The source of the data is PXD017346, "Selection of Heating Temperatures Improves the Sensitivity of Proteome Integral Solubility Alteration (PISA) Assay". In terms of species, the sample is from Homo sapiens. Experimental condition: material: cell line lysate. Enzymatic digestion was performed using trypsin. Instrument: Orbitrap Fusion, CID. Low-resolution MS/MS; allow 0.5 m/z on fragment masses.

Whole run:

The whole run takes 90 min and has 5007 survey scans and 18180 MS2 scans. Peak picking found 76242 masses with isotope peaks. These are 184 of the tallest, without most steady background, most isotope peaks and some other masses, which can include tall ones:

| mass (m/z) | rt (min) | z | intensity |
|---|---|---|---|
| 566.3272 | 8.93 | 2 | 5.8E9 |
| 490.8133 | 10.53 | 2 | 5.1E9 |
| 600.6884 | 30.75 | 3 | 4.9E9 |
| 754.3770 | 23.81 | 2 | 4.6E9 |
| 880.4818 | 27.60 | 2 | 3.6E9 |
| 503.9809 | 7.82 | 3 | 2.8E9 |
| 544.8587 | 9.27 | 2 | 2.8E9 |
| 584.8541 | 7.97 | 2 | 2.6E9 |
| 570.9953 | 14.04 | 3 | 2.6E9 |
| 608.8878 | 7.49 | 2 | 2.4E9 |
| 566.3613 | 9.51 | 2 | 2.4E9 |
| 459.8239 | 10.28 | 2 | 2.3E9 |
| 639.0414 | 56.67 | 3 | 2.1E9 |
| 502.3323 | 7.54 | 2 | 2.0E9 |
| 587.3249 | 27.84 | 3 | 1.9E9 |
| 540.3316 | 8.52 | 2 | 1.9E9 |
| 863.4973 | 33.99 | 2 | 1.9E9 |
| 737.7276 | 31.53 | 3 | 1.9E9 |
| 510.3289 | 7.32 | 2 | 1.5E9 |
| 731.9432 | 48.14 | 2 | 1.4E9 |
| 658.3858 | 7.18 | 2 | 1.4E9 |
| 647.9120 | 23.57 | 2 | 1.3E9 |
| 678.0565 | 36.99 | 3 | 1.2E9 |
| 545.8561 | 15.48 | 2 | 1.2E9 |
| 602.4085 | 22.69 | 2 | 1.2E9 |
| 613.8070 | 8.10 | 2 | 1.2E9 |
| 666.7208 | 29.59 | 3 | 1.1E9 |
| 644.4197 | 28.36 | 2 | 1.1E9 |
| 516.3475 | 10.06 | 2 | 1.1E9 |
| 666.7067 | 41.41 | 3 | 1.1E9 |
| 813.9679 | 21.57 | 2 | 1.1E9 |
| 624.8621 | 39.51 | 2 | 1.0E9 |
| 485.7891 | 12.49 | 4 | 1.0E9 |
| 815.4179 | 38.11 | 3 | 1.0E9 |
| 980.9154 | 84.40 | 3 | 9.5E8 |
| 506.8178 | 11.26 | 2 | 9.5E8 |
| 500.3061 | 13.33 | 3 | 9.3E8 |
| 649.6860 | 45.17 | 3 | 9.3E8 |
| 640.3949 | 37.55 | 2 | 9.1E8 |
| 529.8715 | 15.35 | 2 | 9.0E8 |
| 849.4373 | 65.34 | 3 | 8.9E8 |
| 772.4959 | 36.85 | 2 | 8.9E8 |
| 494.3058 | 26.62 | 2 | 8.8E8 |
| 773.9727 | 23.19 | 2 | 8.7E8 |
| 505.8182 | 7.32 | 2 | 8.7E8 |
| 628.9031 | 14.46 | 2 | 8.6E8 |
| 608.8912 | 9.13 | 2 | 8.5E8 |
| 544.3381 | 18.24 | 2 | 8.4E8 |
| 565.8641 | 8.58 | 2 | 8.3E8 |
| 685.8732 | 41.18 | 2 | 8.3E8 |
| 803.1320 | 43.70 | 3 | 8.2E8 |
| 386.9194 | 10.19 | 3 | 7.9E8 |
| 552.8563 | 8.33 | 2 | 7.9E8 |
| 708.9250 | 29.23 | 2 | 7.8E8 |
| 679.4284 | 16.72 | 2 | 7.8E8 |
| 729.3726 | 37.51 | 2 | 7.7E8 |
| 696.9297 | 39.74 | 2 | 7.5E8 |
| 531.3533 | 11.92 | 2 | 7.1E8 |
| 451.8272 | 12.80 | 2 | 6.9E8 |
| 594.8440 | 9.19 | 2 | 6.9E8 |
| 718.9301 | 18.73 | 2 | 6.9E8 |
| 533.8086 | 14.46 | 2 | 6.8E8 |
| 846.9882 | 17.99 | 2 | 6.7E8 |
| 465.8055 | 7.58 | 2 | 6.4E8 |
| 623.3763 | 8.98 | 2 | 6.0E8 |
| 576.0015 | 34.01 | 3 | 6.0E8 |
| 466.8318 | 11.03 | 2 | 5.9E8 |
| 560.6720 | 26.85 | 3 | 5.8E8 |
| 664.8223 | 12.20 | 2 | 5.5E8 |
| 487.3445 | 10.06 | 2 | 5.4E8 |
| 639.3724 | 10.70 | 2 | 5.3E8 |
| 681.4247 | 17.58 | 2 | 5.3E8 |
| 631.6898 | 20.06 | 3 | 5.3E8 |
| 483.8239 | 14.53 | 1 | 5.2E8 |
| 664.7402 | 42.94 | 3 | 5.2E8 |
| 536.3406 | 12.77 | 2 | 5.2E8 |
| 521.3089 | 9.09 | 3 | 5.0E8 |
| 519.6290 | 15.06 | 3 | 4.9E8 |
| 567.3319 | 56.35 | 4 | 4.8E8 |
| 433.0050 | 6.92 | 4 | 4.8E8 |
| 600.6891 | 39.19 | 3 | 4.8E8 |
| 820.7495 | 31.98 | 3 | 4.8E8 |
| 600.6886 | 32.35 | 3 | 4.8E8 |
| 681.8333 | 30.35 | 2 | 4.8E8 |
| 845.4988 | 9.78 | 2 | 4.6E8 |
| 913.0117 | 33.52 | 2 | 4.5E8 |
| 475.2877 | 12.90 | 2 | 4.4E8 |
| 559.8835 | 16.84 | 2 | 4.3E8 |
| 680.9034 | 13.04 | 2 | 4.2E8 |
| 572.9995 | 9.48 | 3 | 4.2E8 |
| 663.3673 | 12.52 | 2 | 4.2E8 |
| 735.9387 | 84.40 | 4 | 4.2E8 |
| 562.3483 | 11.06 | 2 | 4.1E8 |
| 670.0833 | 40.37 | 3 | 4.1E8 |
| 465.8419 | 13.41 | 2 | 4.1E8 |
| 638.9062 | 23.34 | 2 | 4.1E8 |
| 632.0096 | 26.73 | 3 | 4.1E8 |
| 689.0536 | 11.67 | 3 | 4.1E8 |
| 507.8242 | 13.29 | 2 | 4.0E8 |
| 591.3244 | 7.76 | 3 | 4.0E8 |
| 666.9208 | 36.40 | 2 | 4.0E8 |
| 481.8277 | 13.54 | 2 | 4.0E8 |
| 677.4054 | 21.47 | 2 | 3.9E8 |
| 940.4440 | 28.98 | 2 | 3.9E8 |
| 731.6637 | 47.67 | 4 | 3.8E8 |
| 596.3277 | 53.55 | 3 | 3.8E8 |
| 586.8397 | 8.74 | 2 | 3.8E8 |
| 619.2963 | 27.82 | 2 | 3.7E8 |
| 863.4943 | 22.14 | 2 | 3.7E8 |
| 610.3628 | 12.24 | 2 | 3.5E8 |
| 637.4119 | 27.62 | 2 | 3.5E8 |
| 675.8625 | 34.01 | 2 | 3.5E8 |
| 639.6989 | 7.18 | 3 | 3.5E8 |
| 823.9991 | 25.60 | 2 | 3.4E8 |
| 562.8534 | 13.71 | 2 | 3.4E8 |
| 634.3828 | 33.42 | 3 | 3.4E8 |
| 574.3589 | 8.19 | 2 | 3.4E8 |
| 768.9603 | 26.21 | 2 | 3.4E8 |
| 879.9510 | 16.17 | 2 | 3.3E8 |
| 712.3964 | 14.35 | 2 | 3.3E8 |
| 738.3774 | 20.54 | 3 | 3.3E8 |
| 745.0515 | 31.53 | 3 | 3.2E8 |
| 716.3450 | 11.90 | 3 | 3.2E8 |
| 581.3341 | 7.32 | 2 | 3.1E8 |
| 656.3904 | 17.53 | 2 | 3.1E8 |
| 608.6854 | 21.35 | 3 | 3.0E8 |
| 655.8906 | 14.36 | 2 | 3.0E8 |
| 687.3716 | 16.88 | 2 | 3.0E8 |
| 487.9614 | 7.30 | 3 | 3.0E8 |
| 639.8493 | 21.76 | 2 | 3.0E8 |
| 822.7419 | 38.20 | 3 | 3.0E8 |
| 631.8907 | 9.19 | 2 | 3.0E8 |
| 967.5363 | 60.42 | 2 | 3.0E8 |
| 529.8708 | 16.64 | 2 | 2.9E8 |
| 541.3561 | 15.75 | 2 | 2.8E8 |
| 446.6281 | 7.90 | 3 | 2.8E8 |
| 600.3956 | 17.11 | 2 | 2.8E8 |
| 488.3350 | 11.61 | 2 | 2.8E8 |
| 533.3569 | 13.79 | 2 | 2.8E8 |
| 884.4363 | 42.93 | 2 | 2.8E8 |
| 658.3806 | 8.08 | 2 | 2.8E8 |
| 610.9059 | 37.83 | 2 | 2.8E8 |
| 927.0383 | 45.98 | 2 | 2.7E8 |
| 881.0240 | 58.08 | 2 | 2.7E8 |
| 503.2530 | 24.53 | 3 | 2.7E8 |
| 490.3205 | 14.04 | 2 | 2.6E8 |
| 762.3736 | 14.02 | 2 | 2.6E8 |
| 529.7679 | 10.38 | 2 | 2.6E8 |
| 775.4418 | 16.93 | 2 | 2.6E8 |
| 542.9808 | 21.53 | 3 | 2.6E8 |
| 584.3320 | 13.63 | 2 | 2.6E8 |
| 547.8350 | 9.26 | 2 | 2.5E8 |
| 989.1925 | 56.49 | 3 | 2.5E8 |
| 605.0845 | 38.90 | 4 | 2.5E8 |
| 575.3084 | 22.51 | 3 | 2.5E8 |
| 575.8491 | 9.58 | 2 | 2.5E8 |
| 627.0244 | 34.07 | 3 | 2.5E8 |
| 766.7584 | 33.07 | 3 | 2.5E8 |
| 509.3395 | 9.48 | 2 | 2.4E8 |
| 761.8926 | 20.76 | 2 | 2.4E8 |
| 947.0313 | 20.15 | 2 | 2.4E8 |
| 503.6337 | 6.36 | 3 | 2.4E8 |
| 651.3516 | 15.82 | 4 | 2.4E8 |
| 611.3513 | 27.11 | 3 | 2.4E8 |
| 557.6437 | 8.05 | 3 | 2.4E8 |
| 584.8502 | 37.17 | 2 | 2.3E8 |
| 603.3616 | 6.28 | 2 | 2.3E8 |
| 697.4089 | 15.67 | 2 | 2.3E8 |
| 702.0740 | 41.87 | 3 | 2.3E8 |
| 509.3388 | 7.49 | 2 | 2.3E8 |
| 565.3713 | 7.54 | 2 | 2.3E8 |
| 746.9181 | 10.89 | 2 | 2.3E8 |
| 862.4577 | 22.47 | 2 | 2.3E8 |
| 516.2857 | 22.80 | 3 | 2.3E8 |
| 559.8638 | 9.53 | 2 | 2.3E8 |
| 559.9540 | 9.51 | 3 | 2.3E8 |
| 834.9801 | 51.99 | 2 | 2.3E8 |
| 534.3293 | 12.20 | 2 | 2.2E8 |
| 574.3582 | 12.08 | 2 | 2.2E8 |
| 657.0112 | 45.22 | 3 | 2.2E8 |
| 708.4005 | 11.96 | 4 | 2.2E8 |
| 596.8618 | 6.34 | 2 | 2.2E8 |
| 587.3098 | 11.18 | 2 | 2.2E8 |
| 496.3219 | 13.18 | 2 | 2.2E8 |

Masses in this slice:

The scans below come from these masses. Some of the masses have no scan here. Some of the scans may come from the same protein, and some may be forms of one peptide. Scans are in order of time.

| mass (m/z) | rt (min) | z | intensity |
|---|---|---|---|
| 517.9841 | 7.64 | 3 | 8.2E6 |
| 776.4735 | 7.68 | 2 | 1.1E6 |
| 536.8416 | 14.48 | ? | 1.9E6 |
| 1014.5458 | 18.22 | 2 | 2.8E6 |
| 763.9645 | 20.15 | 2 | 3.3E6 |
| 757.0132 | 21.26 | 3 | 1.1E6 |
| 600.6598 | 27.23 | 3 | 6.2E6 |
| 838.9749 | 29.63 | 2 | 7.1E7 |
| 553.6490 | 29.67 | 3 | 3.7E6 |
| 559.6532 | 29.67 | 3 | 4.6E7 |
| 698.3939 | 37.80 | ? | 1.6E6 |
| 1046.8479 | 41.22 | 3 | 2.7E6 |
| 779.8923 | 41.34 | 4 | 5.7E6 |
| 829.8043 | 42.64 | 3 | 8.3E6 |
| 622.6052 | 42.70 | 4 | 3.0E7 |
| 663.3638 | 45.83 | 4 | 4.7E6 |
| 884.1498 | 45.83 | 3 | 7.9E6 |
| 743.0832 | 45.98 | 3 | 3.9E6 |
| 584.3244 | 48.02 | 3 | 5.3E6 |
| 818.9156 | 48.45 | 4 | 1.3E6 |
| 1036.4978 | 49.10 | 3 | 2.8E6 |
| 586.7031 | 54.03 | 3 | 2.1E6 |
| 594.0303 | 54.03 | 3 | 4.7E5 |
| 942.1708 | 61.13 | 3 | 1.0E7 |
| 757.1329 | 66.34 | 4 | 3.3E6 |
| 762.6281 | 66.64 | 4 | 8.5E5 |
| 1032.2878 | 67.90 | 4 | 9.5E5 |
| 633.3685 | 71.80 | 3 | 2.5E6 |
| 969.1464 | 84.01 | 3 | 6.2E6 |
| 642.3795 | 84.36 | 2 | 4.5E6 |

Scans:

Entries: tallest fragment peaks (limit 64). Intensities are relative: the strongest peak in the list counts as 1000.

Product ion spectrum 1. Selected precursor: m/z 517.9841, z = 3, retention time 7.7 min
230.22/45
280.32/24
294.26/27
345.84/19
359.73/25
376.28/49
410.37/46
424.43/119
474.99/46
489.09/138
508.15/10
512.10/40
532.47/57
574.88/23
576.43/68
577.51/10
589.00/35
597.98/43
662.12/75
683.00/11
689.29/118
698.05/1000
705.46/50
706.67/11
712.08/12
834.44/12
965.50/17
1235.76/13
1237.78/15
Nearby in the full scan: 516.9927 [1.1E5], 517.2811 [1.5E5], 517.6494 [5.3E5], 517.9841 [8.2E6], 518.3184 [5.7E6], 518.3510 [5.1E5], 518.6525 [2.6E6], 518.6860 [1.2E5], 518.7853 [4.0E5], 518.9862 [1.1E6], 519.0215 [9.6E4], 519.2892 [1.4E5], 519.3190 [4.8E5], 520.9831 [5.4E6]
Leading candidate: [+229.1629]-K[+229.1629]MEESLK[+229.1629] (99%)
From: Conserved oligomeric Golgi complex subunit 2 (COG2, Q14746)
Interpreted peaks: b4²⁺ = 489.09, b3²⁺ = 424.43, y3 = 576.43, b5²⁺ = 532.47, y4 = 705.46, y1 = 376.28, precursor-H2O³⁺ = 512.10, b6²⁺ = 589.00, b1²⁺ = 294.26, b2²⁺ = 359.73, y6 = 965.50, y5 = 834.44, y3 M+1 = 577.51

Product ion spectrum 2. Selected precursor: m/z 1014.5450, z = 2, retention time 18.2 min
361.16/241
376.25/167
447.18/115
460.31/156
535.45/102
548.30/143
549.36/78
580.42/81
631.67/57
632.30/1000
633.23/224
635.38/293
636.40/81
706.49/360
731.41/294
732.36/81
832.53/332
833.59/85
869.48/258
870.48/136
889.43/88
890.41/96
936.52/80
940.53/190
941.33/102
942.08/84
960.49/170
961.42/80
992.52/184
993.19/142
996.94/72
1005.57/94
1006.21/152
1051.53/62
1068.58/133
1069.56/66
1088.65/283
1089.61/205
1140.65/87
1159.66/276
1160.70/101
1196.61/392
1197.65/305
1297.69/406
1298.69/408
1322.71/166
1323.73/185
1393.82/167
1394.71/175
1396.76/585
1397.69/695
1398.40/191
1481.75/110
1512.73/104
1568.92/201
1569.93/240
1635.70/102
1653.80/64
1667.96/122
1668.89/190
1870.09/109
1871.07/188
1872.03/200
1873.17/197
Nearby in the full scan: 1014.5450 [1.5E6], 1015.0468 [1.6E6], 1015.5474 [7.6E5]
Leading candidate: [+229.1629]-MVGDVTGAQAYASTAK[+229.1629] (99%)
From: Interferon-induced transmembrane protein 2 (IFITM2, Q01629) (or a close relative)
Interpreted peaks: b4 = 632.30, y12 = 1396.76, y11 M+1 = 1298.69, y11 = 1297.69, y10 = 1196.61, y5 = 706.49, b6 = 832.53, y10 M+1 = 1197.65, b5 = 731.41, y4 = 635.38, b9 = 1088.65, b10 = 1159.66, y6 = 869.48, b1 = 361.16, y14 M+1 = 1569.93, b4 M+1 = 633.23, b9 M+1 = 1089.61, y14 = 1568.92, y7 = 940.53, b12 M+1 = 1394.71, b8 = 960.49, b12 = 1393.82, y1 = 376.25, b11 = 1322.71, b2 = 460.31, y3 = 548.30, y6 M+1 = 870.48, y8 = 1068.58, y15 = 1667.96, y2 = 447.18, b15-NH3 = 1635.70, b10 M+1 = 1160.70, precursor-H2O²⁺ = 1005.57, b7 = 889.43, b6 M+1 = 833.59, y4 M+1 = 636.40, b5 M+1 = 732.36, b8 M+1 = 961.42, y8 M+1 = 1069.56, y8-NH3 = 1051.53

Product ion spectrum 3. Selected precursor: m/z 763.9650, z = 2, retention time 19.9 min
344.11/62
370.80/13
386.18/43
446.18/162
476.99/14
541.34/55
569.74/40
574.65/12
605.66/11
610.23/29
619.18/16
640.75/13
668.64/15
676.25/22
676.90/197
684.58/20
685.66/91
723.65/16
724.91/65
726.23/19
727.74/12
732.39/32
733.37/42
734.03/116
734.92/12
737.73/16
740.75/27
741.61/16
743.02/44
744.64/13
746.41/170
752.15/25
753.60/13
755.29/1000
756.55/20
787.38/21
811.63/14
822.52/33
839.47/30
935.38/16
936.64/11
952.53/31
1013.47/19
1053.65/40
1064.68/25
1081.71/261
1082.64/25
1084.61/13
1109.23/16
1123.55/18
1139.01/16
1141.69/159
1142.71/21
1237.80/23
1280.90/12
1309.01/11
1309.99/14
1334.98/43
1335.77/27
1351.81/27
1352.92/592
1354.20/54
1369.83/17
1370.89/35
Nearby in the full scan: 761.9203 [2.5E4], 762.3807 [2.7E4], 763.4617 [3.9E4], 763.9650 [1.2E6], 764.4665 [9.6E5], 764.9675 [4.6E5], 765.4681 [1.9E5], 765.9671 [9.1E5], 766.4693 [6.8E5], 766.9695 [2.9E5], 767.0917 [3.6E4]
Leading candidate: [+229.1629]-RGALIVLEGVDR (99%)
From: Thymidylate kinase (DTYMK, P23919)
Interpreted peaks: precursor-H2O²⁺ = 755.29, b11 = 1352.92, b8 = 1081.71, b11²⁺ = 676.90, y4 = 446.18, y11 = 1141.69, b1 = 386.18, a8 = 1053.65, b6-NH3 = 822.52, b7 = 952.53, b6 = 839.47, b4-NH3 = 610.23, b8-NH3 = 1064.68, b8 M+1 = 1082.64, b10 = 1237.80, y7 = 787.38, y11 M+1 = 1142.71

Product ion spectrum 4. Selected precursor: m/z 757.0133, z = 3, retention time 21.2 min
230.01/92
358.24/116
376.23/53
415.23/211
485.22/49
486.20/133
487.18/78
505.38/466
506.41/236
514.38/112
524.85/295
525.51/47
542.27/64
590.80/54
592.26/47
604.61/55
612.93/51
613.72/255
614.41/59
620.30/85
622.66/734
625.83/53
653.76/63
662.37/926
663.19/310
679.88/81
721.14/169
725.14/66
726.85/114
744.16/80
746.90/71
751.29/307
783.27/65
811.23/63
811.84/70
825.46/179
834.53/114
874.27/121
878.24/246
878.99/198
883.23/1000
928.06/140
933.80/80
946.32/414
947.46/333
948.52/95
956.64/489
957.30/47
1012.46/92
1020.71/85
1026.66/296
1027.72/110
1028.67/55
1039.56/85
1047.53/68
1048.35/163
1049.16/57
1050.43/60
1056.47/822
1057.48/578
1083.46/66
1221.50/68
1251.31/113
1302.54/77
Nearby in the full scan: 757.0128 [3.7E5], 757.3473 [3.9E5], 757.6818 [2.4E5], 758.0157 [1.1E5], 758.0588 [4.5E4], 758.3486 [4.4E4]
Leading candidate: [+229.1629]-QGVPNWDC[+57.0215]DYYDEK[+229.1629], carrying a sodium ion in place of a proton (+21.982 Da) at an undetermined site (90%)
From: Methionine--tRNA ligase, mitochondrial (MARS2, Q96GW9)
Interpreted peaks: b12²⁺ = 883.23, b9²⁺ = 662.37, y7²⁺ = 622.66, y13²⁺ = 956.64, y2 = 505.38, y5 = 946.32, precursor-H2O³⁺ = 751.29, b7 = 1026.66, y11²⁺ = 878.24, b2 = 415.23, b11²⁺ = 825.46, y12²⁺ = 928.06, a3 = 486.20, b1 = 358.24, b3 = 514.38, b7 M+1 = 1027.72, y3 = 620.30, y8²⁺ = 679.88, b10²⁺ = 744.16, y6 = 1083.46, y4 = 783.27, y6²⁺ = 542.27, y1 = 376.23

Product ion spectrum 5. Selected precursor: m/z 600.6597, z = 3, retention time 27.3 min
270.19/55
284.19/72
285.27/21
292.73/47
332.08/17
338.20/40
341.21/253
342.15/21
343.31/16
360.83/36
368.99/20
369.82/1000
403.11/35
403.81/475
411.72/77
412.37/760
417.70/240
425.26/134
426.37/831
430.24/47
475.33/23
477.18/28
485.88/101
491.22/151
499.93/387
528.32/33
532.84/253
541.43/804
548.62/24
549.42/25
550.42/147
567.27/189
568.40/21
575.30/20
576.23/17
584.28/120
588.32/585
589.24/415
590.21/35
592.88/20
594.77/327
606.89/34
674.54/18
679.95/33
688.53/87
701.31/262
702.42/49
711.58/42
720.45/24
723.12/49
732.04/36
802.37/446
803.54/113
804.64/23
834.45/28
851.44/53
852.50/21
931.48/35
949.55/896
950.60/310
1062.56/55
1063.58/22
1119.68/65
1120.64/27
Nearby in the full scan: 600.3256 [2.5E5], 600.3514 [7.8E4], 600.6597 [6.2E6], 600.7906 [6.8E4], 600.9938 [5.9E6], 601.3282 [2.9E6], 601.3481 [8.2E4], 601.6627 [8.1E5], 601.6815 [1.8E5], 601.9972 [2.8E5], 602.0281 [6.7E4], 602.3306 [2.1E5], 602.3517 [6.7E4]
Leading candidate: [+229.1629]-LSHNGIFTLYSYR (99%)
From: Presequence protease, mitochondrial (PITRM1, Q5JRX3)
Interpreted peaks: b5²⁺ = 369.82, y7 = 949.55, b6²⁺ = 426.37, b8-H2O²⁺ = 541.43, b2-H2O = 412.37, y4 = 588.32, y6 = 802.37, b7²⁺ = 499.93, precursor-H2O³⁺ = 594.77, y7 M+1 = 950.60, y5 = 701.31, b4²⁺ = 341.21, b6-NH3²⁺ or b6-H2O²⁺ = 417.70, b3 = 567.27, b7-H2O²⁺ or b7-NH3²⁺ = 491.22, b8²⁺ = 550.42, y3 = 425.26, y6 M+1 = 803.54, b10²⁺ = 688.53, b3²⁺ = 284.19, y9 = 1119.68, y8 = 1062.56, b6 = 851.44, y5 M+1 = 702.42, b2 = 430.24, y2 = 338.20, b11²⁺ = 732.04, y7-H2O = 931.48, b9²⁺ = 606.89, b6-NH3 = 834.45, y9 M+1 = 1120.64, b3-H2O = 549.42, y7²⁺ = 475.33, y8 M+1 = 1063.58, b6 M+1 = 852.50, b3 M+1 = 568.40

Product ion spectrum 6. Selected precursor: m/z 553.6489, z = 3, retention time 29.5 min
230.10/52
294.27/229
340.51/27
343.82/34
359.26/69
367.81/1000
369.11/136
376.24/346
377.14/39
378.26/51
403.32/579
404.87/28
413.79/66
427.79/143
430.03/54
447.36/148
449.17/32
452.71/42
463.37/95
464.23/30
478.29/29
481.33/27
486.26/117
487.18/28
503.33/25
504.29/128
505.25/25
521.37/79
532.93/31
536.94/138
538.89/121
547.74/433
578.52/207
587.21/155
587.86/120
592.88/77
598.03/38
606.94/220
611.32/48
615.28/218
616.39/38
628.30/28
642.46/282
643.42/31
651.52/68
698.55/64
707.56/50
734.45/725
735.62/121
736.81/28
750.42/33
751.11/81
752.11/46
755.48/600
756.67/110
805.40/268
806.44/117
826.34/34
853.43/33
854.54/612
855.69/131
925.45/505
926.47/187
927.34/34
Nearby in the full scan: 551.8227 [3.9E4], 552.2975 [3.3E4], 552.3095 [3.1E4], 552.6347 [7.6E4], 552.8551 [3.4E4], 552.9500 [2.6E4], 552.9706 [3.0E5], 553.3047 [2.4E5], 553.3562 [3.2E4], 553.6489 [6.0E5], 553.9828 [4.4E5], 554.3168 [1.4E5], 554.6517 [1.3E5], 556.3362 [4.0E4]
Leading candidate: [+229.1629]-YAFSGVAFT[-18.0106]GAK[+229.1629] (90%)
From: Thymidylate kinase (DTYMK, P23919)
Interpreted peaks: y5²⁺ = 367.81, y5 = 734.45, b6 = 854.54, b5 = 755.48, y6²⁺ = 403.32, b7 = 925.45, precursor-H2O³⁺ = 547.74, y1 = 376.24, b11²⁺ = 642.46, y6 = 805.40, y4²⁺ = 294.27, b10²⁺ = 606.94, b9²⁺ = 578.52, b7 M+1 = 926.47, y4 = 587.21, y2 = 447.36, b6²⁺ = 427.79, b8²⁺ = 536.94, b6 M+1 = 855.69, y3 = 504.29, y5 M+1 = 735.62, y6 M+1 = 806.44, y3-H2O = 486.26, b5 M+1 = 756.67, b7²⁺ = 463.37, b4 = 698.55, b3 = 611.32, y1 M+1 = 377.14, y3-H2O M+1 = 487.18, y8²⁺ = 481.33, y3 M+1 = 505.25

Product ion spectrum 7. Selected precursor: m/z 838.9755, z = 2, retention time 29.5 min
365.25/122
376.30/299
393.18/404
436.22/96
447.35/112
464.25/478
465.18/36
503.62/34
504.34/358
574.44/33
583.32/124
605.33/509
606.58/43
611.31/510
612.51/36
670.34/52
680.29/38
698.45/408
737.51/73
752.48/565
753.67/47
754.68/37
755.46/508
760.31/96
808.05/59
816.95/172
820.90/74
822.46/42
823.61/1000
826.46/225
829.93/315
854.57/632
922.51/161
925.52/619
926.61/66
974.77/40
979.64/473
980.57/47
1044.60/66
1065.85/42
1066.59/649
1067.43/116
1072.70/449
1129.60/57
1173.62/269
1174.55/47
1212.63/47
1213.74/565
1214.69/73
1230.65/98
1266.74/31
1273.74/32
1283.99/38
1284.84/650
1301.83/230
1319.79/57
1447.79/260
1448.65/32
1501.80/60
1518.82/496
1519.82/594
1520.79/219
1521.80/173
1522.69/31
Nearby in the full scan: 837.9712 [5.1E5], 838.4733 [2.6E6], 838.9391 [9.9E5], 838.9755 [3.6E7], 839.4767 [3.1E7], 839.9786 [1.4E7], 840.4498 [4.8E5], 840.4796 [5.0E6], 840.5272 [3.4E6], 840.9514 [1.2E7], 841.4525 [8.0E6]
Relative to scan 6, the neutral mass is about 18.01 Da heavier. The peaks in common include scan 6's b3, b4, b5, b6, b7, y1, y2 and y3. Moved by the same mass: that scan's y4 to 605.33, y5 to 752.48, y6 to 823.61.
Leading candidate: [+229.1629]-YAFSGVAFTGAK[+229.1629] (99%)
From: Thymidylate kinase (DTYMK, P23919)
Interpreted peaks: y6 = 823.61, y11 = 1284.84, y9 = 1066.59, b6 = 854.57, b7 = 925.52, y5 = 752.48, y10 = 1213.74, b3 = 611.31, y4 = 605.33, b5 = 755.46, b2 = 464.25, y8 = 979.64, b8 = 1072.70, b4 = 698.45, b1 = 393.18, y3 = 504.34, precursor-H2O²⁺ = 829.93, y1 = 376.30, b9 = 1173.62, b11 = 1301.83, a6 = 826.46, y7 = 922.51, a3 = 583.32, a1 = 365.25, y9 M+1 = 1067.43, y2 = 447.35, b10 = 1230.65, a2 = 436.22, b5-H2O = 737.51, y10 M+1 = 1214.69, a8 = 1044.60, b7 M+1 = 926.61, a4 = 670.34, b10-H2O = 1212.63, y8 M+1 = 980.57, b9 M+1 = 1174.55, y5 M+1 = 753.67, b4-H2O = 680.29, b2 M+1 = 465.18, a11 = 1273.74, y11-H2O = 1266.74

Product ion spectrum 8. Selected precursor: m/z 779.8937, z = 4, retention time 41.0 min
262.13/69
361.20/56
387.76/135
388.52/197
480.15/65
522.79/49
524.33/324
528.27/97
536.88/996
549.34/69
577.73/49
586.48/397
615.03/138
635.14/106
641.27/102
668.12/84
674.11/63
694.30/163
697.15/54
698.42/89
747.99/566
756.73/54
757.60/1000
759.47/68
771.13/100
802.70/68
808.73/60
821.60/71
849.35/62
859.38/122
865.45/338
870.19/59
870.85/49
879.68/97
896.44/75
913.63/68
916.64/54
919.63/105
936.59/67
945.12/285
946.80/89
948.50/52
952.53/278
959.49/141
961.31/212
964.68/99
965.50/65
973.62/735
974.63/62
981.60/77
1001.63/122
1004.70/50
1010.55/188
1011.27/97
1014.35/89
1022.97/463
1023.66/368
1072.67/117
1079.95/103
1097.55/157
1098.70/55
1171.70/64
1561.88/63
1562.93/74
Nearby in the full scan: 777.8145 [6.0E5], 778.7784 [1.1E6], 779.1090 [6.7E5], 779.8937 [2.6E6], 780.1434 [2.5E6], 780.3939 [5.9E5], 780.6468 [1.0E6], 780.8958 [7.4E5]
Leading candidate: [+229.1629]-GPSGLGFNIVGGTDQQYVSNDSGIYVSR (99%)
From: Synaptojanin-2-binding protein (SYNJ2BP, P57105)
Interpreted peaks: b9²⁺ = 536.88, y18²⁺ = 973.62, y19²⁺ = 1022.97, b10²⁺ = 586.48, y15²⁺ or b24³⁺ = 865.45, y4 = 524.33, y17²⁺ = 945.12, b17²⁺ = 961.31, y9 = 1010.55, y6 = 694.30, y10 = 1097.55, b8 = 959.49, b11²⁺ = 615.03, b18-H2O²⁺ = 1001.63, b9 = 1072.67, y20²⁺ = 1079.95, b5 = 641.27, y18-H2O²⁺ = 964.68, b4 = 528.27, b16²⁺ = 879.68, b6 = 698.42, y8 = 896.44, y10²⁺ = 549.34, y2 = 262.13, b10 = 1171.70, y3 = 361.20, y10 M+1 = 1098.70, y16²⁺ = 916.64

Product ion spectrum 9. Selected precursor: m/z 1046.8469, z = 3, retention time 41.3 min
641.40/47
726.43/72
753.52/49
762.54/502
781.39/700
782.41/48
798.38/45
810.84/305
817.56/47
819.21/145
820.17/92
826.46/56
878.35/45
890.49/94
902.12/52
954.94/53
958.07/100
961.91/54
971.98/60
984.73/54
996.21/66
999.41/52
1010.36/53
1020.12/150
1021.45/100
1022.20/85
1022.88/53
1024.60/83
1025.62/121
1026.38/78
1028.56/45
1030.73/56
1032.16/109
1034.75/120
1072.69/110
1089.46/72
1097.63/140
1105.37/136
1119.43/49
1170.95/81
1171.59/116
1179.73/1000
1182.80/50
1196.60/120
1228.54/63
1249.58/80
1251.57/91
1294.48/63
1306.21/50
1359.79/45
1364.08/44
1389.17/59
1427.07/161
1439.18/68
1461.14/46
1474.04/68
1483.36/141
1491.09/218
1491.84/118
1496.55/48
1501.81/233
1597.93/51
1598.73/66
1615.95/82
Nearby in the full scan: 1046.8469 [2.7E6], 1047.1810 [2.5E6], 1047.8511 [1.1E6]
Leading candidate: [+229.1629]-GPSGLGFNIVGGTDQQYVSNDSGIYVSR + a sodium ion in place of a proton (+21.982 Da) (site open) (40%)
From: Synaptojanin-2-binding protein (SYNJ2BP, P57105), if the peptide is right
Interpreted peaks: b21²⁺ = 1179.73, y7 = 781.39, b14²⁺ = 762.54, y27²⁺ = 1427.07, y10 = 1097.63, y11 = 1196.60, b10 = 1171.59, b9 = 1072.69, b18²⁺ = 1021.45, b16²⁺ = 890.49, b23²⁺ = 1251.57, y14 = 1615.95, y23²⁺ = 1249.58, b26²⁺ = 1439.18, b11 = 1228.54, b17²⁺ = 971.98, b15²⁺ = 826.46, y18²⁺ = 984.73, y9 = 1010.36, y24²⁺ = 1306.21, b14-H2O²⁺ = 753.52, y7 M+1 = 782.41, b5 = 641.40, y12 = 1359.79, y8-H2O = 878.35

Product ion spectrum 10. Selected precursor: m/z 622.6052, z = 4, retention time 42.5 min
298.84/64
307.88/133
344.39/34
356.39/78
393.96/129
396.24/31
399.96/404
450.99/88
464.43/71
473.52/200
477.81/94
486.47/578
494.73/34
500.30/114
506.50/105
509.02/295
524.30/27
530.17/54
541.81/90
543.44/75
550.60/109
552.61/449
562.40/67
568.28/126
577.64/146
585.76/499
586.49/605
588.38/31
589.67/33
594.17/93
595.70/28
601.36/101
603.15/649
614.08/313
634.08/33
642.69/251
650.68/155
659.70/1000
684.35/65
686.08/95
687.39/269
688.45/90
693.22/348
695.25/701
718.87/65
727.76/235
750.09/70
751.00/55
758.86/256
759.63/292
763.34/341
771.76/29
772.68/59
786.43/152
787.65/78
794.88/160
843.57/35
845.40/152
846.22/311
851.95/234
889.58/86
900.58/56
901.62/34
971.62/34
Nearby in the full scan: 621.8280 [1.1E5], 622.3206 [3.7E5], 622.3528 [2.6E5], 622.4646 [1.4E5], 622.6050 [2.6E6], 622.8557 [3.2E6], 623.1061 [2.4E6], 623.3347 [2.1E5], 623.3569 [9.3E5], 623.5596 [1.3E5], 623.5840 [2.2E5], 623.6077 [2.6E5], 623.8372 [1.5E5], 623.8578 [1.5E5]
Leading candidate: [+229.1629]-SLTGVVNAQALTSAFSPHTK[+229.1629] (99%)
From: D-3-phosphoglycerate dehydrogenase (PHGDH, O43175)
Interpreted peaks: y10²⁺ = 659.70, y11²⁺ = 695.25, b10²⁺ = 585.76, y5²⁺ = 399.96, b12²⁺ = 693.22, y3 = 614.08, y7²⁺ = 509.02, b5 = 687.39, y12²⁺ = 758.86, b11²⁺ = 642.69, y14²⁺ = 851.95, y6²⁺ = 473.52, y13²⁺ = 794.88, b15²⁺ = 845.40, b6 = 786.43, y3²⁺ = 307.88, y14³⁺ = 568.28, y12³⁺ = 506.50, b5 M+1 = 688.45, y4²⁺ = 356.39, b7 = 900.58, b7 M+1 = 901.62, b8 = 971.62, b4 = 588.38

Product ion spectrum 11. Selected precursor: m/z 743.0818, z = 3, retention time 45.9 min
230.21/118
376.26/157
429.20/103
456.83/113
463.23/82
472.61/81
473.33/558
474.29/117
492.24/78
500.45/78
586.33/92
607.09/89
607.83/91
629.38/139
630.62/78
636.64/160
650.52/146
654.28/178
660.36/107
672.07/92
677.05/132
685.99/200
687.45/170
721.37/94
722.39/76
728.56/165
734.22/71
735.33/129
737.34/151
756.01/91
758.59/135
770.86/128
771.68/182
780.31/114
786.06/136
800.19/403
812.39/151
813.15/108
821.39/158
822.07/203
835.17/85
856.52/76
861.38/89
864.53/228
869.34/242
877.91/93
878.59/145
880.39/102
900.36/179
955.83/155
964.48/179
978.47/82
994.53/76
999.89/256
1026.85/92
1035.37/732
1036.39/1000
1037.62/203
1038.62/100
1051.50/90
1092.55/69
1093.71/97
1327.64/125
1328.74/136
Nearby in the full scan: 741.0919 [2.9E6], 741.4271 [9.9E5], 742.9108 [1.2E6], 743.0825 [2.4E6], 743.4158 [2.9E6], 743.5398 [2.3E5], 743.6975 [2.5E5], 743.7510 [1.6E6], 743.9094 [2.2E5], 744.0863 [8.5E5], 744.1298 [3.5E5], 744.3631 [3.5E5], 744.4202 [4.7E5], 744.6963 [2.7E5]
Leading candidate: not identified

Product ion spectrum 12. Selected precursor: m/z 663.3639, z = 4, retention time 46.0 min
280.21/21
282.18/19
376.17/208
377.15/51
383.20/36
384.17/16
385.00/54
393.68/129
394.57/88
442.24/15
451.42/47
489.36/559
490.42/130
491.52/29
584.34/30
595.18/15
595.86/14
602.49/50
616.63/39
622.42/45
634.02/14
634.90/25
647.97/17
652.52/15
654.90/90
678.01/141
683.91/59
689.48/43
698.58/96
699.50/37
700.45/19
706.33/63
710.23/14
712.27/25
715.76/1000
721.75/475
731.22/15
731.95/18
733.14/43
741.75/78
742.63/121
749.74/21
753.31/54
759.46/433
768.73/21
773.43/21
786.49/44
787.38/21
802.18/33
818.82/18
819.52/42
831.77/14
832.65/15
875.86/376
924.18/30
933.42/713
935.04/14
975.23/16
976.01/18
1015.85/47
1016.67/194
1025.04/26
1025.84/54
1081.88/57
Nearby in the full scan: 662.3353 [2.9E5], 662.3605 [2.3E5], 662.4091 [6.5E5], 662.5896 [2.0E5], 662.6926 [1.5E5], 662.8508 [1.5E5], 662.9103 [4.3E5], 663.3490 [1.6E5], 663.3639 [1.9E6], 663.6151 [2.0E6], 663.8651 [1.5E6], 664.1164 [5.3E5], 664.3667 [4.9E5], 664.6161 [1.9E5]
Leading candidate: [+229.1629]-DTQDIVHDLESPGIDPSIIK[+229.1629] (99%)
From: Microtubule-actin cross-linking factor 1, isoforms 1/2/3/4/5 (MACF1, Q9UPN3)
Interpreted peaks: b15²⁺ = 933.42, y2 = 489.36, y14²⁺ or b14²⁺ = 875.86, y1 = 376.17, y2 M+1 = 490.42, y5²⁺ = 393.68, b10²⁺ = 698.58, y16³⁺ = 654.90, y1 M+1 = 377.15, y3 = 602.49, y5 = 786.49, b17²⁺ = 1025.04, y5 M+1 = 787.38, y12²⁺ = 749.74

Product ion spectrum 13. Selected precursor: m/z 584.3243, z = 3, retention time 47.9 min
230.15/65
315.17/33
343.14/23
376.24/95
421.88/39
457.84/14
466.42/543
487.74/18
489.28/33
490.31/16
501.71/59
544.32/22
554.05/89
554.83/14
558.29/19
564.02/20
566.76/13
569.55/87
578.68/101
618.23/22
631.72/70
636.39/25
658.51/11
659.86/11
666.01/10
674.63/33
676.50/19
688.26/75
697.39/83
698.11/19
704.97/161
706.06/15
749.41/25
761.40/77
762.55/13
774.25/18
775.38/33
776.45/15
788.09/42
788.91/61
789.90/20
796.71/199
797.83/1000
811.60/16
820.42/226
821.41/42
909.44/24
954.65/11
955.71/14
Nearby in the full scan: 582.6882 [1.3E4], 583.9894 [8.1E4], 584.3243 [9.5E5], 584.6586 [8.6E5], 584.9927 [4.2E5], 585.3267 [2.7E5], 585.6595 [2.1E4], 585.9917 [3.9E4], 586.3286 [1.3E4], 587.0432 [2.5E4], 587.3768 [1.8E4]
Leading candidate: [+229.1629]-LFTNDC[+57.0215]IFLK[+229.1629] with a sodium ion in place of a proton (+21.982 Da) (unlocalised) (40%)
From: LysM and putative peptidoglycan-binding domain-containing protein 2 (LYSMD2, Q8IV50), if the peptide is right
Interpreted peaks: y9²⁺ = 704.97, precursor-H2O³⁺ = 578.68, y1 = 376.24, b6²⁺ = 501.71, b5²⁺ = 421.88, y2 = 489.28, a1 = 315.17, y3 = 636.39, y4 = 749.41, y5 = 909.44, b1 = 343.14

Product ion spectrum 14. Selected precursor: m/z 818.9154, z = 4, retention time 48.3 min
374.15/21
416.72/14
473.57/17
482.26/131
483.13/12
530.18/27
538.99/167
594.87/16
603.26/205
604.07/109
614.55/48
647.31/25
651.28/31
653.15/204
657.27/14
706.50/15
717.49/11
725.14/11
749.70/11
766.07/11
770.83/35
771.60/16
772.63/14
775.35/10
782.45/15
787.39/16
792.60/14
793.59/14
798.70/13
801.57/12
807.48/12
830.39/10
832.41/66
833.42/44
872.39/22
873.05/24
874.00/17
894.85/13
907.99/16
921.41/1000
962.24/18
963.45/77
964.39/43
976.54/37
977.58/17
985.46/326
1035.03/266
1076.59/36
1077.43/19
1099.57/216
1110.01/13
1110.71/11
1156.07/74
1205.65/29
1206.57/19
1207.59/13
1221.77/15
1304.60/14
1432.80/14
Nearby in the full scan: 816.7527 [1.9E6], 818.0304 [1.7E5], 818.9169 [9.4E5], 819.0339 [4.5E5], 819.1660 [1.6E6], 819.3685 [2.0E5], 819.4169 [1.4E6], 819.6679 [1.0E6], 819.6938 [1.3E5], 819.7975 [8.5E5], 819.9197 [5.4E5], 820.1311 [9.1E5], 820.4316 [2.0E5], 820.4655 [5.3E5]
Leading candidate: [+229.1629]-VSC[+57.0215]AGQMLEVQPGLYFGGAAAVAEPDHLR (90%)
From: Dual specificity protein phosphatase 12 (DUSP12, Q9UNI6)
Interpreted peaks: y18²⁺ = 921.41, y19²⁺ = 985.46, y20²⁺ = 1035.03, b9²⁺ = 603.26, b10²⁺ = 653.15, b8²⁺ = 538.99, b7²⁺ = 482.26, b7 = 963.45, y22²⁺ = 1156.07, b6 = 832.41, y18³⁺ = 614.55, b6 M+1 = 833.42, b7 M+1 = 964.39, b8 = 1076.59, y22³⁺ = 770.83, b9 = 1205.65, b4 = 647.31, y17²⁺ = 872.39, b8 M+1 = 1077.43

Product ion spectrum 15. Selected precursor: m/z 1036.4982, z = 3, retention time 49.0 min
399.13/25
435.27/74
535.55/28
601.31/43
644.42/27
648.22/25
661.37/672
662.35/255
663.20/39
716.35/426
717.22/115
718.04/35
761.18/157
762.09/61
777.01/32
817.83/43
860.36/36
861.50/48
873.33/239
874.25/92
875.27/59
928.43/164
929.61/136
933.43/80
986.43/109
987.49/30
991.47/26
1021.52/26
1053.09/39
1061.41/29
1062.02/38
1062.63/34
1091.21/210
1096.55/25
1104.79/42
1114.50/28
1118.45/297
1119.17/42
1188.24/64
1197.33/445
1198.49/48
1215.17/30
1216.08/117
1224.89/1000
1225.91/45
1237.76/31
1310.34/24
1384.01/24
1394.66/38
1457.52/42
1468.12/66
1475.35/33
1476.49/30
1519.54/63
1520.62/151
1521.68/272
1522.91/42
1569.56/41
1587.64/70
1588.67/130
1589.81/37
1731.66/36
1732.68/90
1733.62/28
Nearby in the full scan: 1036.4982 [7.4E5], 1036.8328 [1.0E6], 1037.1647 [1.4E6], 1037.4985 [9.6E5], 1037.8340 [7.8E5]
Leading candidate: [+229.1629]-LEEDPDGEEGSSIPWNHLPDPEIFR (99%)
From: Zinc finger protein 24 (ZNF24, P17028)
Interpreted peaks: y5 = 661.37, b4 = 716.35, b18²⁺ = 1118.45, y5 M+1 = 662.35, y7 = 873.33, b6 = 928.43, y12²⁺ = 761.18, y12 = 1520.62, b4 M+1 = 717.22, y8 = 986.43, y7 M+1 = 874.25, y16²⁺ = 933.43, y3 = 435.27, b13 = 1587.64, b3 = 601.31, y8 M+1 = 987.49, b17²⁺ = 1061.41, b8 = 1114.50, b8-H2O = 1096.55

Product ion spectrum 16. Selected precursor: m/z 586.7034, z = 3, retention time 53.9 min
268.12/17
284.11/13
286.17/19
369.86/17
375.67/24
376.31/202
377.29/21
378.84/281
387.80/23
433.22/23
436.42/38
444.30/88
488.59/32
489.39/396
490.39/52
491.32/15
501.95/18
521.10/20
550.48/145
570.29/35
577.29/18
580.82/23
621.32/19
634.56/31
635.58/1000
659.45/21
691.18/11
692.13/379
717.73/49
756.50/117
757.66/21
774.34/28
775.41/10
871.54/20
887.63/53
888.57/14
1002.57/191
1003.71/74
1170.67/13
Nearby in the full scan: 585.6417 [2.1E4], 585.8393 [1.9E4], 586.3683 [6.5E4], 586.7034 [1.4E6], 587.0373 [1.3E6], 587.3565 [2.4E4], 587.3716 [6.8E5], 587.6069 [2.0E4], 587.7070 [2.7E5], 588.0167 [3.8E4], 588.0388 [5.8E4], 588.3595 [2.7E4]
Leading candidate: [+229.1629]-GAVLFGLDPAVIK[+229.1629] (99%)
From: Heat shock 70 kDa protein 12A (HSPA12A, O43301)
Interpreted peaks: b11²⁺ = 635.58, y2 = 489.39, b12²⁺ = 692.13, b6-H2O²⁺ or y5²⁺ = 378.84, y1 = 376.31, b8 = 1002.57, b9²⁺ = 550.48, y5 = 756.50, b7²⁺ = 444.30, b8 M+1 = 1003.71, b7 = 887.63, y2 M+1 = 490.39, y6²⁺ = 436.42, b4 = 570.29, b6 = 774.34, b6²⁺ = 387.80, precursor-H2O³⁺ = 580.82, y1 M+1 = 377.29, y5 M+1 = 757.66, y4 = 659.45, y6 = 871.54, b7 M+1 = 888.57, b10 = 1170.67, b6 M+1 = 775.41

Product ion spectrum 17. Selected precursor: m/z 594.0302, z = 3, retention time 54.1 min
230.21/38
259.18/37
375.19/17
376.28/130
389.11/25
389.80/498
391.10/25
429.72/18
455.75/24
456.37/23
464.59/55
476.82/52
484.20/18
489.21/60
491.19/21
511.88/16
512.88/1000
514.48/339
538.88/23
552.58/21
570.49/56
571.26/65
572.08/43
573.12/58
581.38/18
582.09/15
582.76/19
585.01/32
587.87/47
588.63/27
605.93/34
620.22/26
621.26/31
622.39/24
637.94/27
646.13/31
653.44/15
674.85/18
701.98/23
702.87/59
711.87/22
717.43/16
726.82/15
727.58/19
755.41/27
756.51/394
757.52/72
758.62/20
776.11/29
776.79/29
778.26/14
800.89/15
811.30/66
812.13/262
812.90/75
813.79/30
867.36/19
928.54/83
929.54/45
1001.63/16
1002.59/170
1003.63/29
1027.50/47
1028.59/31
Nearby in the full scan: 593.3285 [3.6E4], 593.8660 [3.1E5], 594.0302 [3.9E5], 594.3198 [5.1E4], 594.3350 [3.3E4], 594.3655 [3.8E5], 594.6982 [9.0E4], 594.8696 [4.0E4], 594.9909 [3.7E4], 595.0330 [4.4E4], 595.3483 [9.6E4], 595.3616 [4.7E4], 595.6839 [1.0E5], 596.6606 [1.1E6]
Leading candidate: none found

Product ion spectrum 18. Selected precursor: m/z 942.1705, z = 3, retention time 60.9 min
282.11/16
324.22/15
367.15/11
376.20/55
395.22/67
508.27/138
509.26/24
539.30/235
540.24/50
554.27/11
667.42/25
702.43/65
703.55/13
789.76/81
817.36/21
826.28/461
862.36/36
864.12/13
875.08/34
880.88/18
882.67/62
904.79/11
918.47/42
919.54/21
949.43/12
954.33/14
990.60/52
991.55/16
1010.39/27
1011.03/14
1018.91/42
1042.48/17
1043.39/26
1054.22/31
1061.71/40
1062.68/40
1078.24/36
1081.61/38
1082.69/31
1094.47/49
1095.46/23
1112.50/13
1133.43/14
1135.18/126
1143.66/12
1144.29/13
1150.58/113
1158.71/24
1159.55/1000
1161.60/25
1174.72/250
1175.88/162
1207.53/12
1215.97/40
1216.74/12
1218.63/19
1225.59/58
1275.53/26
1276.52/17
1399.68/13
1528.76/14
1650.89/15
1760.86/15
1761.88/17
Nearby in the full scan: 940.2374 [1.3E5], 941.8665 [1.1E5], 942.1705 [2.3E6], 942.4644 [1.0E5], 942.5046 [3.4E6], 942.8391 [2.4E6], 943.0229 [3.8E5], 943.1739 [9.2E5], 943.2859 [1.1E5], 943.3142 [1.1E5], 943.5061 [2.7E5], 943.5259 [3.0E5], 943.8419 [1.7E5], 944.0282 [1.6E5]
Leading candidate: [+42.0106]-AAPLIPLSQQIPTGNSLYESYYK[+229.1629] (99%)
From: Epidermal growth factor receptor substrate 15-like 1 (EPS15L1, Q9UBC2)
Interpreted peaks: y18²⁺ = 1159.55, y12²⁺ = 826.28, b11 = 1174.72, y2 = 539.30, b11 M+1 = 1175.88, b5 = 508.27, y18-NH3²⁺ or y18-H2O²⁺ = 1150.58, y4 = 789.76, b4 = 395.22, y3 = 702.43, y13²⁺ = 882.67, y1 = 376.20, y2 M+1 = 540.24, y5 = 918.47, b10 = 1061.71, y6 = 1081.61, y16²⁺ = 1054.22, y6 M+1 = 1082.69, b5 M+1 = 509.26, y5 M+1 = 919.54, y12 = 1650.89, y3 M+1 = 703.55

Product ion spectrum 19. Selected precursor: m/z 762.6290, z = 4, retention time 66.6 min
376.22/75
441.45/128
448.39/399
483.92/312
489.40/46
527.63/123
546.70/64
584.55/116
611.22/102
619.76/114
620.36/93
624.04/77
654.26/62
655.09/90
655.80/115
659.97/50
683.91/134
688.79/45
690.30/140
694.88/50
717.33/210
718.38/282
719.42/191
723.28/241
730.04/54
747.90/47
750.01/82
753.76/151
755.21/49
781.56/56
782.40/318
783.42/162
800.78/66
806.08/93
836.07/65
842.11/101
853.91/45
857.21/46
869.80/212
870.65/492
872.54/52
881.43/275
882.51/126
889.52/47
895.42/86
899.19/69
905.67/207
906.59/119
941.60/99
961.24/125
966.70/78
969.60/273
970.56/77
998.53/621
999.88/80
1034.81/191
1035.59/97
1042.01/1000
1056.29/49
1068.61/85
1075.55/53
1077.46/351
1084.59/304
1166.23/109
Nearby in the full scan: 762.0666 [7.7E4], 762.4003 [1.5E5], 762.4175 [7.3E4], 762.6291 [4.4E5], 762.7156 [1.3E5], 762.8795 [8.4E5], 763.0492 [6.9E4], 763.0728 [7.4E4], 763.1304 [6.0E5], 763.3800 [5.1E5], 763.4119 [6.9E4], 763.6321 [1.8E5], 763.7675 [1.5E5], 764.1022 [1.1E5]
Leading candidate: none found

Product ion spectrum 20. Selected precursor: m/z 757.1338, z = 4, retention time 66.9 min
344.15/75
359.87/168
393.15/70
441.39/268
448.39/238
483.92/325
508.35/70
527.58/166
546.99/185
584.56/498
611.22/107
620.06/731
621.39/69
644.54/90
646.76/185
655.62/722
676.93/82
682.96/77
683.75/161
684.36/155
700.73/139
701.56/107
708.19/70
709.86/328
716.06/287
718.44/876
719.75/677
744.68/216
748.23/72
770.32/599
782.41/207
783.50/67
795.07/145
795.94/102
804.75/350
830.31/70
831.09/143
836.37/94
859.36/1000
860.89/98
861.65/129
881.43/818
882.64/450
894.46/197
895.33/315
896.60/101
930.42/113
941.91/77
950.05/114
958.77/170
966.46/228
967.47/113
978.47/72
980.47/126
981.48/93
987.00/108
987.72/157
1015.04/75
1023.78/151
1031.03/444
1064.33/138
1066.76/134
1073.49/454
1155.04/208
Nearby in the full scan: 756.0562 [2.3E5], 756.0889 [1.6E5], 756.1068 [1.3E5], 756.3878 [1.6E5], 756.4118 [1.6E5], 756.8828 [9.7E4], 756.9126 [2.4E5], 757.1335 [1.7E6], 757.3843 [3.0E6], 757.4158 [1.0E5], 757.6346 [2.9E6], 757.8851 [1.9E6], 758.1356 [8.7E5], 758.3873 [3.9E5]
Leading candidate: [+229.1629]-YFAGNLASGGAAGATSLC[+57.0215]FVYPLDFAR (99%)
From: ADP/ATP translocase 1 (SLC25A4, P12235) (or a close relative)
Interpreted peaks: y15²⁺ = 859.36, y6 = 718.44, y7 = 881.43, b14²⁺ = 719.75, b15²⁺ = 770.32, b20²⁺ = 1073.49, b6 = 895.33, y7²⁺ = 441.39, b7 = 966.46, b21²⁺ = 1155.04, b5 = 782.41, y16²⁺ = 894.46, y18²⁺ = 958.77, y6²⁺ = 359.87, b13²⁺ = 683.75, b19²⁺ = 1023.78, y13²⁺ = 795.07, y8 = 980.47, b7 M+1 = 967.47, y17²⁺ = 930.42, y19²⁺ = 987.00, b3 = 611.22, b17-H2O²⁺ = 860.89, y8 M+1 = 981.48, y10²⁺ = 644.54, y14²⁺ = 830.31, y4 = 508.35, y5 = 621.39, b5 M+1 = 783.50

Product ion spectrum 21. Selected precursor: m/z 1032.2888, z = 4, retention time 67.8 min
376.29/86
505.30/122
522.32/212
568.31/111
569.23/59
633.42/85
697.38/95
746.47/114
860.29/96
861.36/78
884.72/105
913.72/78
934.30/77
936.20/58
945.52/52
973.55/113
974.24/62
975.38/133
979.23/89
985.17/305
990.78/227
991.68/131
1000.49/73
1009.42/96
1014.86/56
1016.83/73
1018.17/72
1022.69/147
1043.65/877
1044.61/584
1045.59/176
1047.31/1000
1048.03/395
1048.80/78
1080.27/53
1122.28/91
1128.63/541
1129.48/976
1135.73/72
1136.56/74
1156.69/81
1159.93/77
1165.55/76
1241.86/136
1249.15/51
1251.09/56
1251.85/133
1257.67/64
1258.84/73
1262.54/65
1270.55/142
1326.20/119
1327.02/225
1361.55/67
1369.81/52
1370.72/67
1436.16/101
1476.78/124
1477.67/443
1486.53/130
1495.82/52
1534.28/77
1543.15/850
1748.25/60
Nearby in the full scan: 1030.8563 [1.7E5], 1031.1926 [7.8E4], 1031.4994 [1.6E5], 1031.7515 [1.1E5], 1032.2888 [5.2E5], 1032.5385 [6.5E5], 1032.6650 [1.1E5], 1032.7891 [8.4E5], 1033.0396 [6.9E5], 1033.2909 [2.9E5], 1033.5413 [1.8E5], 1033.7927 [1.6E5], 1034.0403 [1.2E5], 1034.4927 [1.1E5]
Leading candidate: [+229.1629]-LHQVWLEPEGMDSDLIYPQGLSMTLPAELQEK[+229.1629] (90%)
From: 5-taurinomethyluridine-[tRNA] synthase subunit MTO1, mitochondrial (MTO1, Q9Y2Z2)
Interpreted peaks: b16²⁺ = 1047.31, y7 = 1043.65, y7 M+1 = 1044.61, b17²⁺ = 1128.63, b15²⁺ = 990.78, y7²⁺ = 522.32, b24-H2O²⁺ = 1476.78, y2 = 505.30, b21²⁺ = 1326.20, y4 = 746.47, b7²⁺ = 568.31, y1 = 376.29, y3 = 633.42, y8 = 1156.69, b14²⁺ = 934.30, b7 = 1135.73, y10-H2O = 1370.72, y9 = 1257.67, y15²⁺ = 936.20, b22²⁺ = 1369.81

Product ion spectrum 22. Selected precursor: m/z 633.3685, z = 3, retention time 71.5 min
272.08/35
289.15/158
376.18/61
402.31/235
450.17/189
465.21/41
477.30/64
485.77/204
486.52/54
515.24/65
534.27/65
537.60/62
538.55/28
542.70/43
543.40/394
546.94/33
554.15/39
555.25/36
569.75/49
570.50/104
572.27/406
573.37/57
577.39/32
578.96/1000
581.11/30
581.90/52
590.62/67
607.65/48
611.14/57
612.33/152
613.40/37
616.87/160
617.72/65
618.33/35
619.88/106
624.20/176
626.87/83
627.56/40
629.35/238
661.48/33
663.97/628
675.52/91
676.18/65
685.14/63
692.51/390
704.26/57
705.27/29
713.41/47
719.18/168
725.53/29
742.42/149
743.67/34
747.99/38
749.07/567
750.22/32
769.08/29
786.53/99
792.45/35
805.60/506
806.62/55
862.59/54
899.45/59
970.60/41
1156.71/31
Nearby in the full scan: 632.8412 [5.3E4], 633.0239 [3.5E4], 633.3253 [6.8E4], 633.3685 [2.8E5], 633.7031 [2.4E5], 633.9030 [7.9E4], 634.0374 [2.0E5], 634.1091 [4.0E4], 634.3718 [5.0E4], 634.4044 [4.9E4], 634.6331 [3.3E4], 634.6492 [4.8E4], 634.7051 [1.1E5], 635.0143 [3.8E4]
Leading candidate: [+229.1629]-LLNSELADALGGLLNR (99%)
From: Methionine--tRNA ligase, mitochondrial (MARS2, Q96GW9)
Interpreted peaks: b9²⁺ = 578.96, b11²⁺ = 663.97, b13²⁺ = 749.07, b14²⁺ = 805.60, y5 = 572.27, b8²⁺ = 543.40, b12²⁺ = 692.51, y6 = 629.35, y3 = 402.31, b7²⁺ = 485.77, b6²⁺ = 450.17, y2 = 289.15, y6-NH3 or y12-H2O²⁺ = 612.33, y7 = 742.42, b3 = 570.50, b5 = 786.53, y4 = 515.24, b6 = 899.45, y5 M+1 = 573.37, b15²⁺ = 862.59, b7 = 970.60, y2-NH3 = 272.08, b9 = 1156.71

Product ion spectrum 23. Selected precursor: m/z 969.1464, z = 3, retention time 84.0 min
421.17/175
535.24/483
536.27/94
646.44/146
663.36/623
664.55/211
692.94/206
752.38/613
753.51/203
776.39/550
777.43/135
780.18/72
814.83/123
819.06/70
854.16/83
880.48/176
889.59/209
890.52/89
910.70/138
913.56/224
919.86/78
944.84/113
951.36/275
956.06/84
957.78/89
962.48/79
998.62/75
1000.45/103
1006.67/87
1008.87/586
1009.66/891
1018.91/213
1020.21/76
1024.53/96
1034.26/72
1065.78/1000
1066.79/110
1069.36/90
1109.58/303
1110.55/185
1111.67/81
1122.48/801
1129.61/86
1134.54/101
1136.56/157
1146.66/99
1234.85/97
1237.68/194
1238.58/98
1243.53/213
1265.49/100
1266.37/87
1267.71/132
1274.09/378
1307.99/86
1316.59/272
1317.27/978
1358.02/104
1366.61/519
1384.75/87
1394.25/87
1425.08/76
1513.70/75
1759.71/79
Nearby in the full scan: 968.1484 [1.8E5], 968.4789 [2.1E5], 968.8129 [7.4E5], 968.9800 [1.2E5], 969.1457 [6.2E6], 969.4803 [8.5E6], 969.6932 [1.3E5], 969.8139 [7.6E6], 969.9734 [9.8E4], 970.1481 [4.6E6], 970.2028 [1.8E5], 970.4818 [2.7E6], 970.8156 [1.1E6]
Leading candidate: [+229.1629]-SC[+57.0215]FQPLFQFEDMQEIIQNFVR (99%)
From: Protein NDRG2 (NDRG2, Q9UN36)
Interpreted peaks: b15²⁺ = 1065.78, b16²⁺ = 1122.48, y5 = 663.36, b4 = 752.38, b14²⁺ = 1008.87, y6 = 776.39, b20²⁺ or b9-H2O = 1366.61, y4 = 535.24, b7 = 1109.58, b19²⁺ = 1316.59, b18²⁺ = 1243.53, y5 M+1 = 664.55, y7 = 889.59, b9²⁺ = 692.94, b4 M+1 = 753.51, b8 = 1237.68, b7 M+1 = 1110.55, b12²⁺ = 880.48, y3 = 421.17, y5-NH3 = 646.44, y6 M+1 = 777.43, b11²⁺ = 814.83, b13²⁺ = 944.84, y9 = 1146.66, b8 M+1 = 1238.58, y4 M+1 = 536.27, y7 M+1 = 890.52, b9 = 1384.75, y9-NH3 = 1129.61, b6 = 962.48, b12 = 1759.71, y16-H2O²⁺ = 1020.21, b10 = 1513.70

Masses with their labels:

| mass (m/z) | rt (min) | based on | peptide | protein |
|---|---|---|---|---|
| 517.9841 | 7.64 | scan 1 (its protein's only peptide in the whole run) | [+229.1629]-K[+229.1629]MEESLK[+229.1629] | COG2 (rests on one peptide) |
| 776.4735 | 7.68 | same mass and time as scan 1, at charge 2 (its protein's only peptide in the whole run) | [+229.1629]-K[+229.1629]MEESLK[+229.1629] | COG2 (rests on one peptide) |
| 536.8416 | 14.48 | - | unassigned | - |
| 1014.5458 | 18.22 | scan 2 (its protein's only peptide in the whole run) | [+229.1629]-MVGDVTGAQAYASTAK[+229.1629] | IFITM2 (or a close relative) (rests on one peptide) |
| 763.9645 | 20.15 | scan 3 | [+229.1629]-RGALIVLEGVDR | DTYMK |
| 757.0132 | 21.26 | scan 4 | [+229.1629]-QGVPNWDC[+57.0215]DYYDEK[+229.1629] + a sodium ion in place of a proton (+21.982 Da) (site open) | MARS2 |
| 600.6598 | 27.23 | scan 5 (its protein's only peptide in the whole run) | [+229.1629]-LSHNGIFTLYSYR | PITRM1 (rests on one peptide) |
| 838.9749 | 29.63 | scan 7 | [+229.1629]-YAFSGVAFTGAK[+229.1629] | DTYMK |
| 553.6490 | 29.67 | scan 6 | [+229.1629]-YAFSGVAFT[-18.0106]GAK[+229.1629] | DTYMK |
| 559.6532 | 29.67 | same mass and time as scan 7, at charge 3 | [+229.1629]-YAFSGVAFTGAK[+229.1629] | DTYMK |
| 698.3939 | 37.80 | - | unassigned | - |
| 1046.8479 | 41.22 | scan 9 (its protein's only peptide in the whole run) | [+229.1629]-GPSGLGFNIVGGTDQQYVSNDSGIYVSR and a sodium ion in place of a proton (+21.982 Da), position not fixed by the fragments (only a guess) | SYNJ2BP, if the peptide is right (rests on one peptide) |
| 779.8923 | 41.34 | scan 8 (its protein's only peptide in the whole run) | [+229.1629]-GPSGLGFNIVGGTDQQYVSNDSGIYVSR | SYNJ2BP (rests on one peptide) |
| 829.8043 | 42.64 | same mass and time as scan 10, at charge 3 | [+229.1629]-SLTGVVNAQALTSAFSPHTK[+229.1629] | PHGDH |
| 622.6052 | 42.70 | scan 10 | [+229.1629]-SLTGVVNAQALTSAFSPHTK[+229.1629] | PHGDH |
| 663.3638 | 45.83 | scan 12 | [+229.1629]-DTQDIVHDLESPGIDPSIIK[+229.1629] | MACF1 |
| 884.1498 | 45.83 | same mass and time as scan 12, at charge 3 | [+229.1629]-DTQDIVHDLESPGIDPSIIK[+229.1629] | MACF1 |
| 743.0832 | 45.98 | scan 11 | unassigned | - |
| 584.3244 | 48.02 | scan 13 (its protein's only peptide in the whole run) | [+229.1629]-LFTNDC[+57.0215]IFLK[+229.1629] with a sodium ion in place of a proton (+21.982 Da) (unlocalised) (only a guess) | LYSMD2, if the peptide is right (rests on one peptide) |
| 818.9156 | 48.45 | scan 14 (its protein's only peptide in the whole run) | [+229.1629]-VSC[+57.0215]AGQMLEVQPGLYFGGAAAVAEPDHLR | DUSP12 (rests on one peptide) |
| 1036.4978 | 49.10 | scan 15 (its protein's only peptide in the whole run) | [+229.1629]-LEEDPDGEEGSSIPWNHLPDPEIFR | ZNF24 (rests on one peptide) |
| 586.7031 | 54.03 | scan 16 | [+229.1629]-GAVLFGLDPAVIK[+229.1629] | HSPA12A |
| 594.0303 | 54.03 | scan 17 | unassigned | - |
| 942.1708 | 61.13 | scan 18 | [+42.0106]-AAPLIPLSQQIPTGNSLYESYYK[+229.1629] | EPS15L1 |
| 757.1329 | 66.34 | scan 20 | [+229.1629]-YFAGNLASGGAAGATSLC[+57.0215]FVYPLDFAR | SLC25A4 (or a close relative) |
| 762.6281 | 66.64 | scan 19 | unassigned | - |
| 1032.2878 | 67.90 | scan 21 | [+229.1629]-LHQVWLEPEGMDSDLIYPQGLSMTLPAELQEK[+229.1629] | MTO1 |
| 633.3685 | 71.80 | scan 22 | [+229.1629]-LLNSELADALGGLLNR | MARS2 |
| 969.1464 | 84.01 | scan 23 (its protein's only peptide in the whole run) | [+229.1629]-SC[+57.0215]FQPLFQFEDMQEIIQNFVR | NDRG2 (rests on one peptide) |
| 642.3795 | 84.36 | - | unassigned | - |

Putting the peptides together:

- Scans 3, 6 and 7: 2 peptides of Thymidylate kinase (DTYMK, P23919). These scans cover residues 5-16 and 98-109 of its 212 residues.
- Scans 4 and 22: 2 peptides of Methionine--tRNA ligase, mitochondrial (MARS2, Q96GW9). These scans cover residues 377-390 and 394-409 of its 593 residues.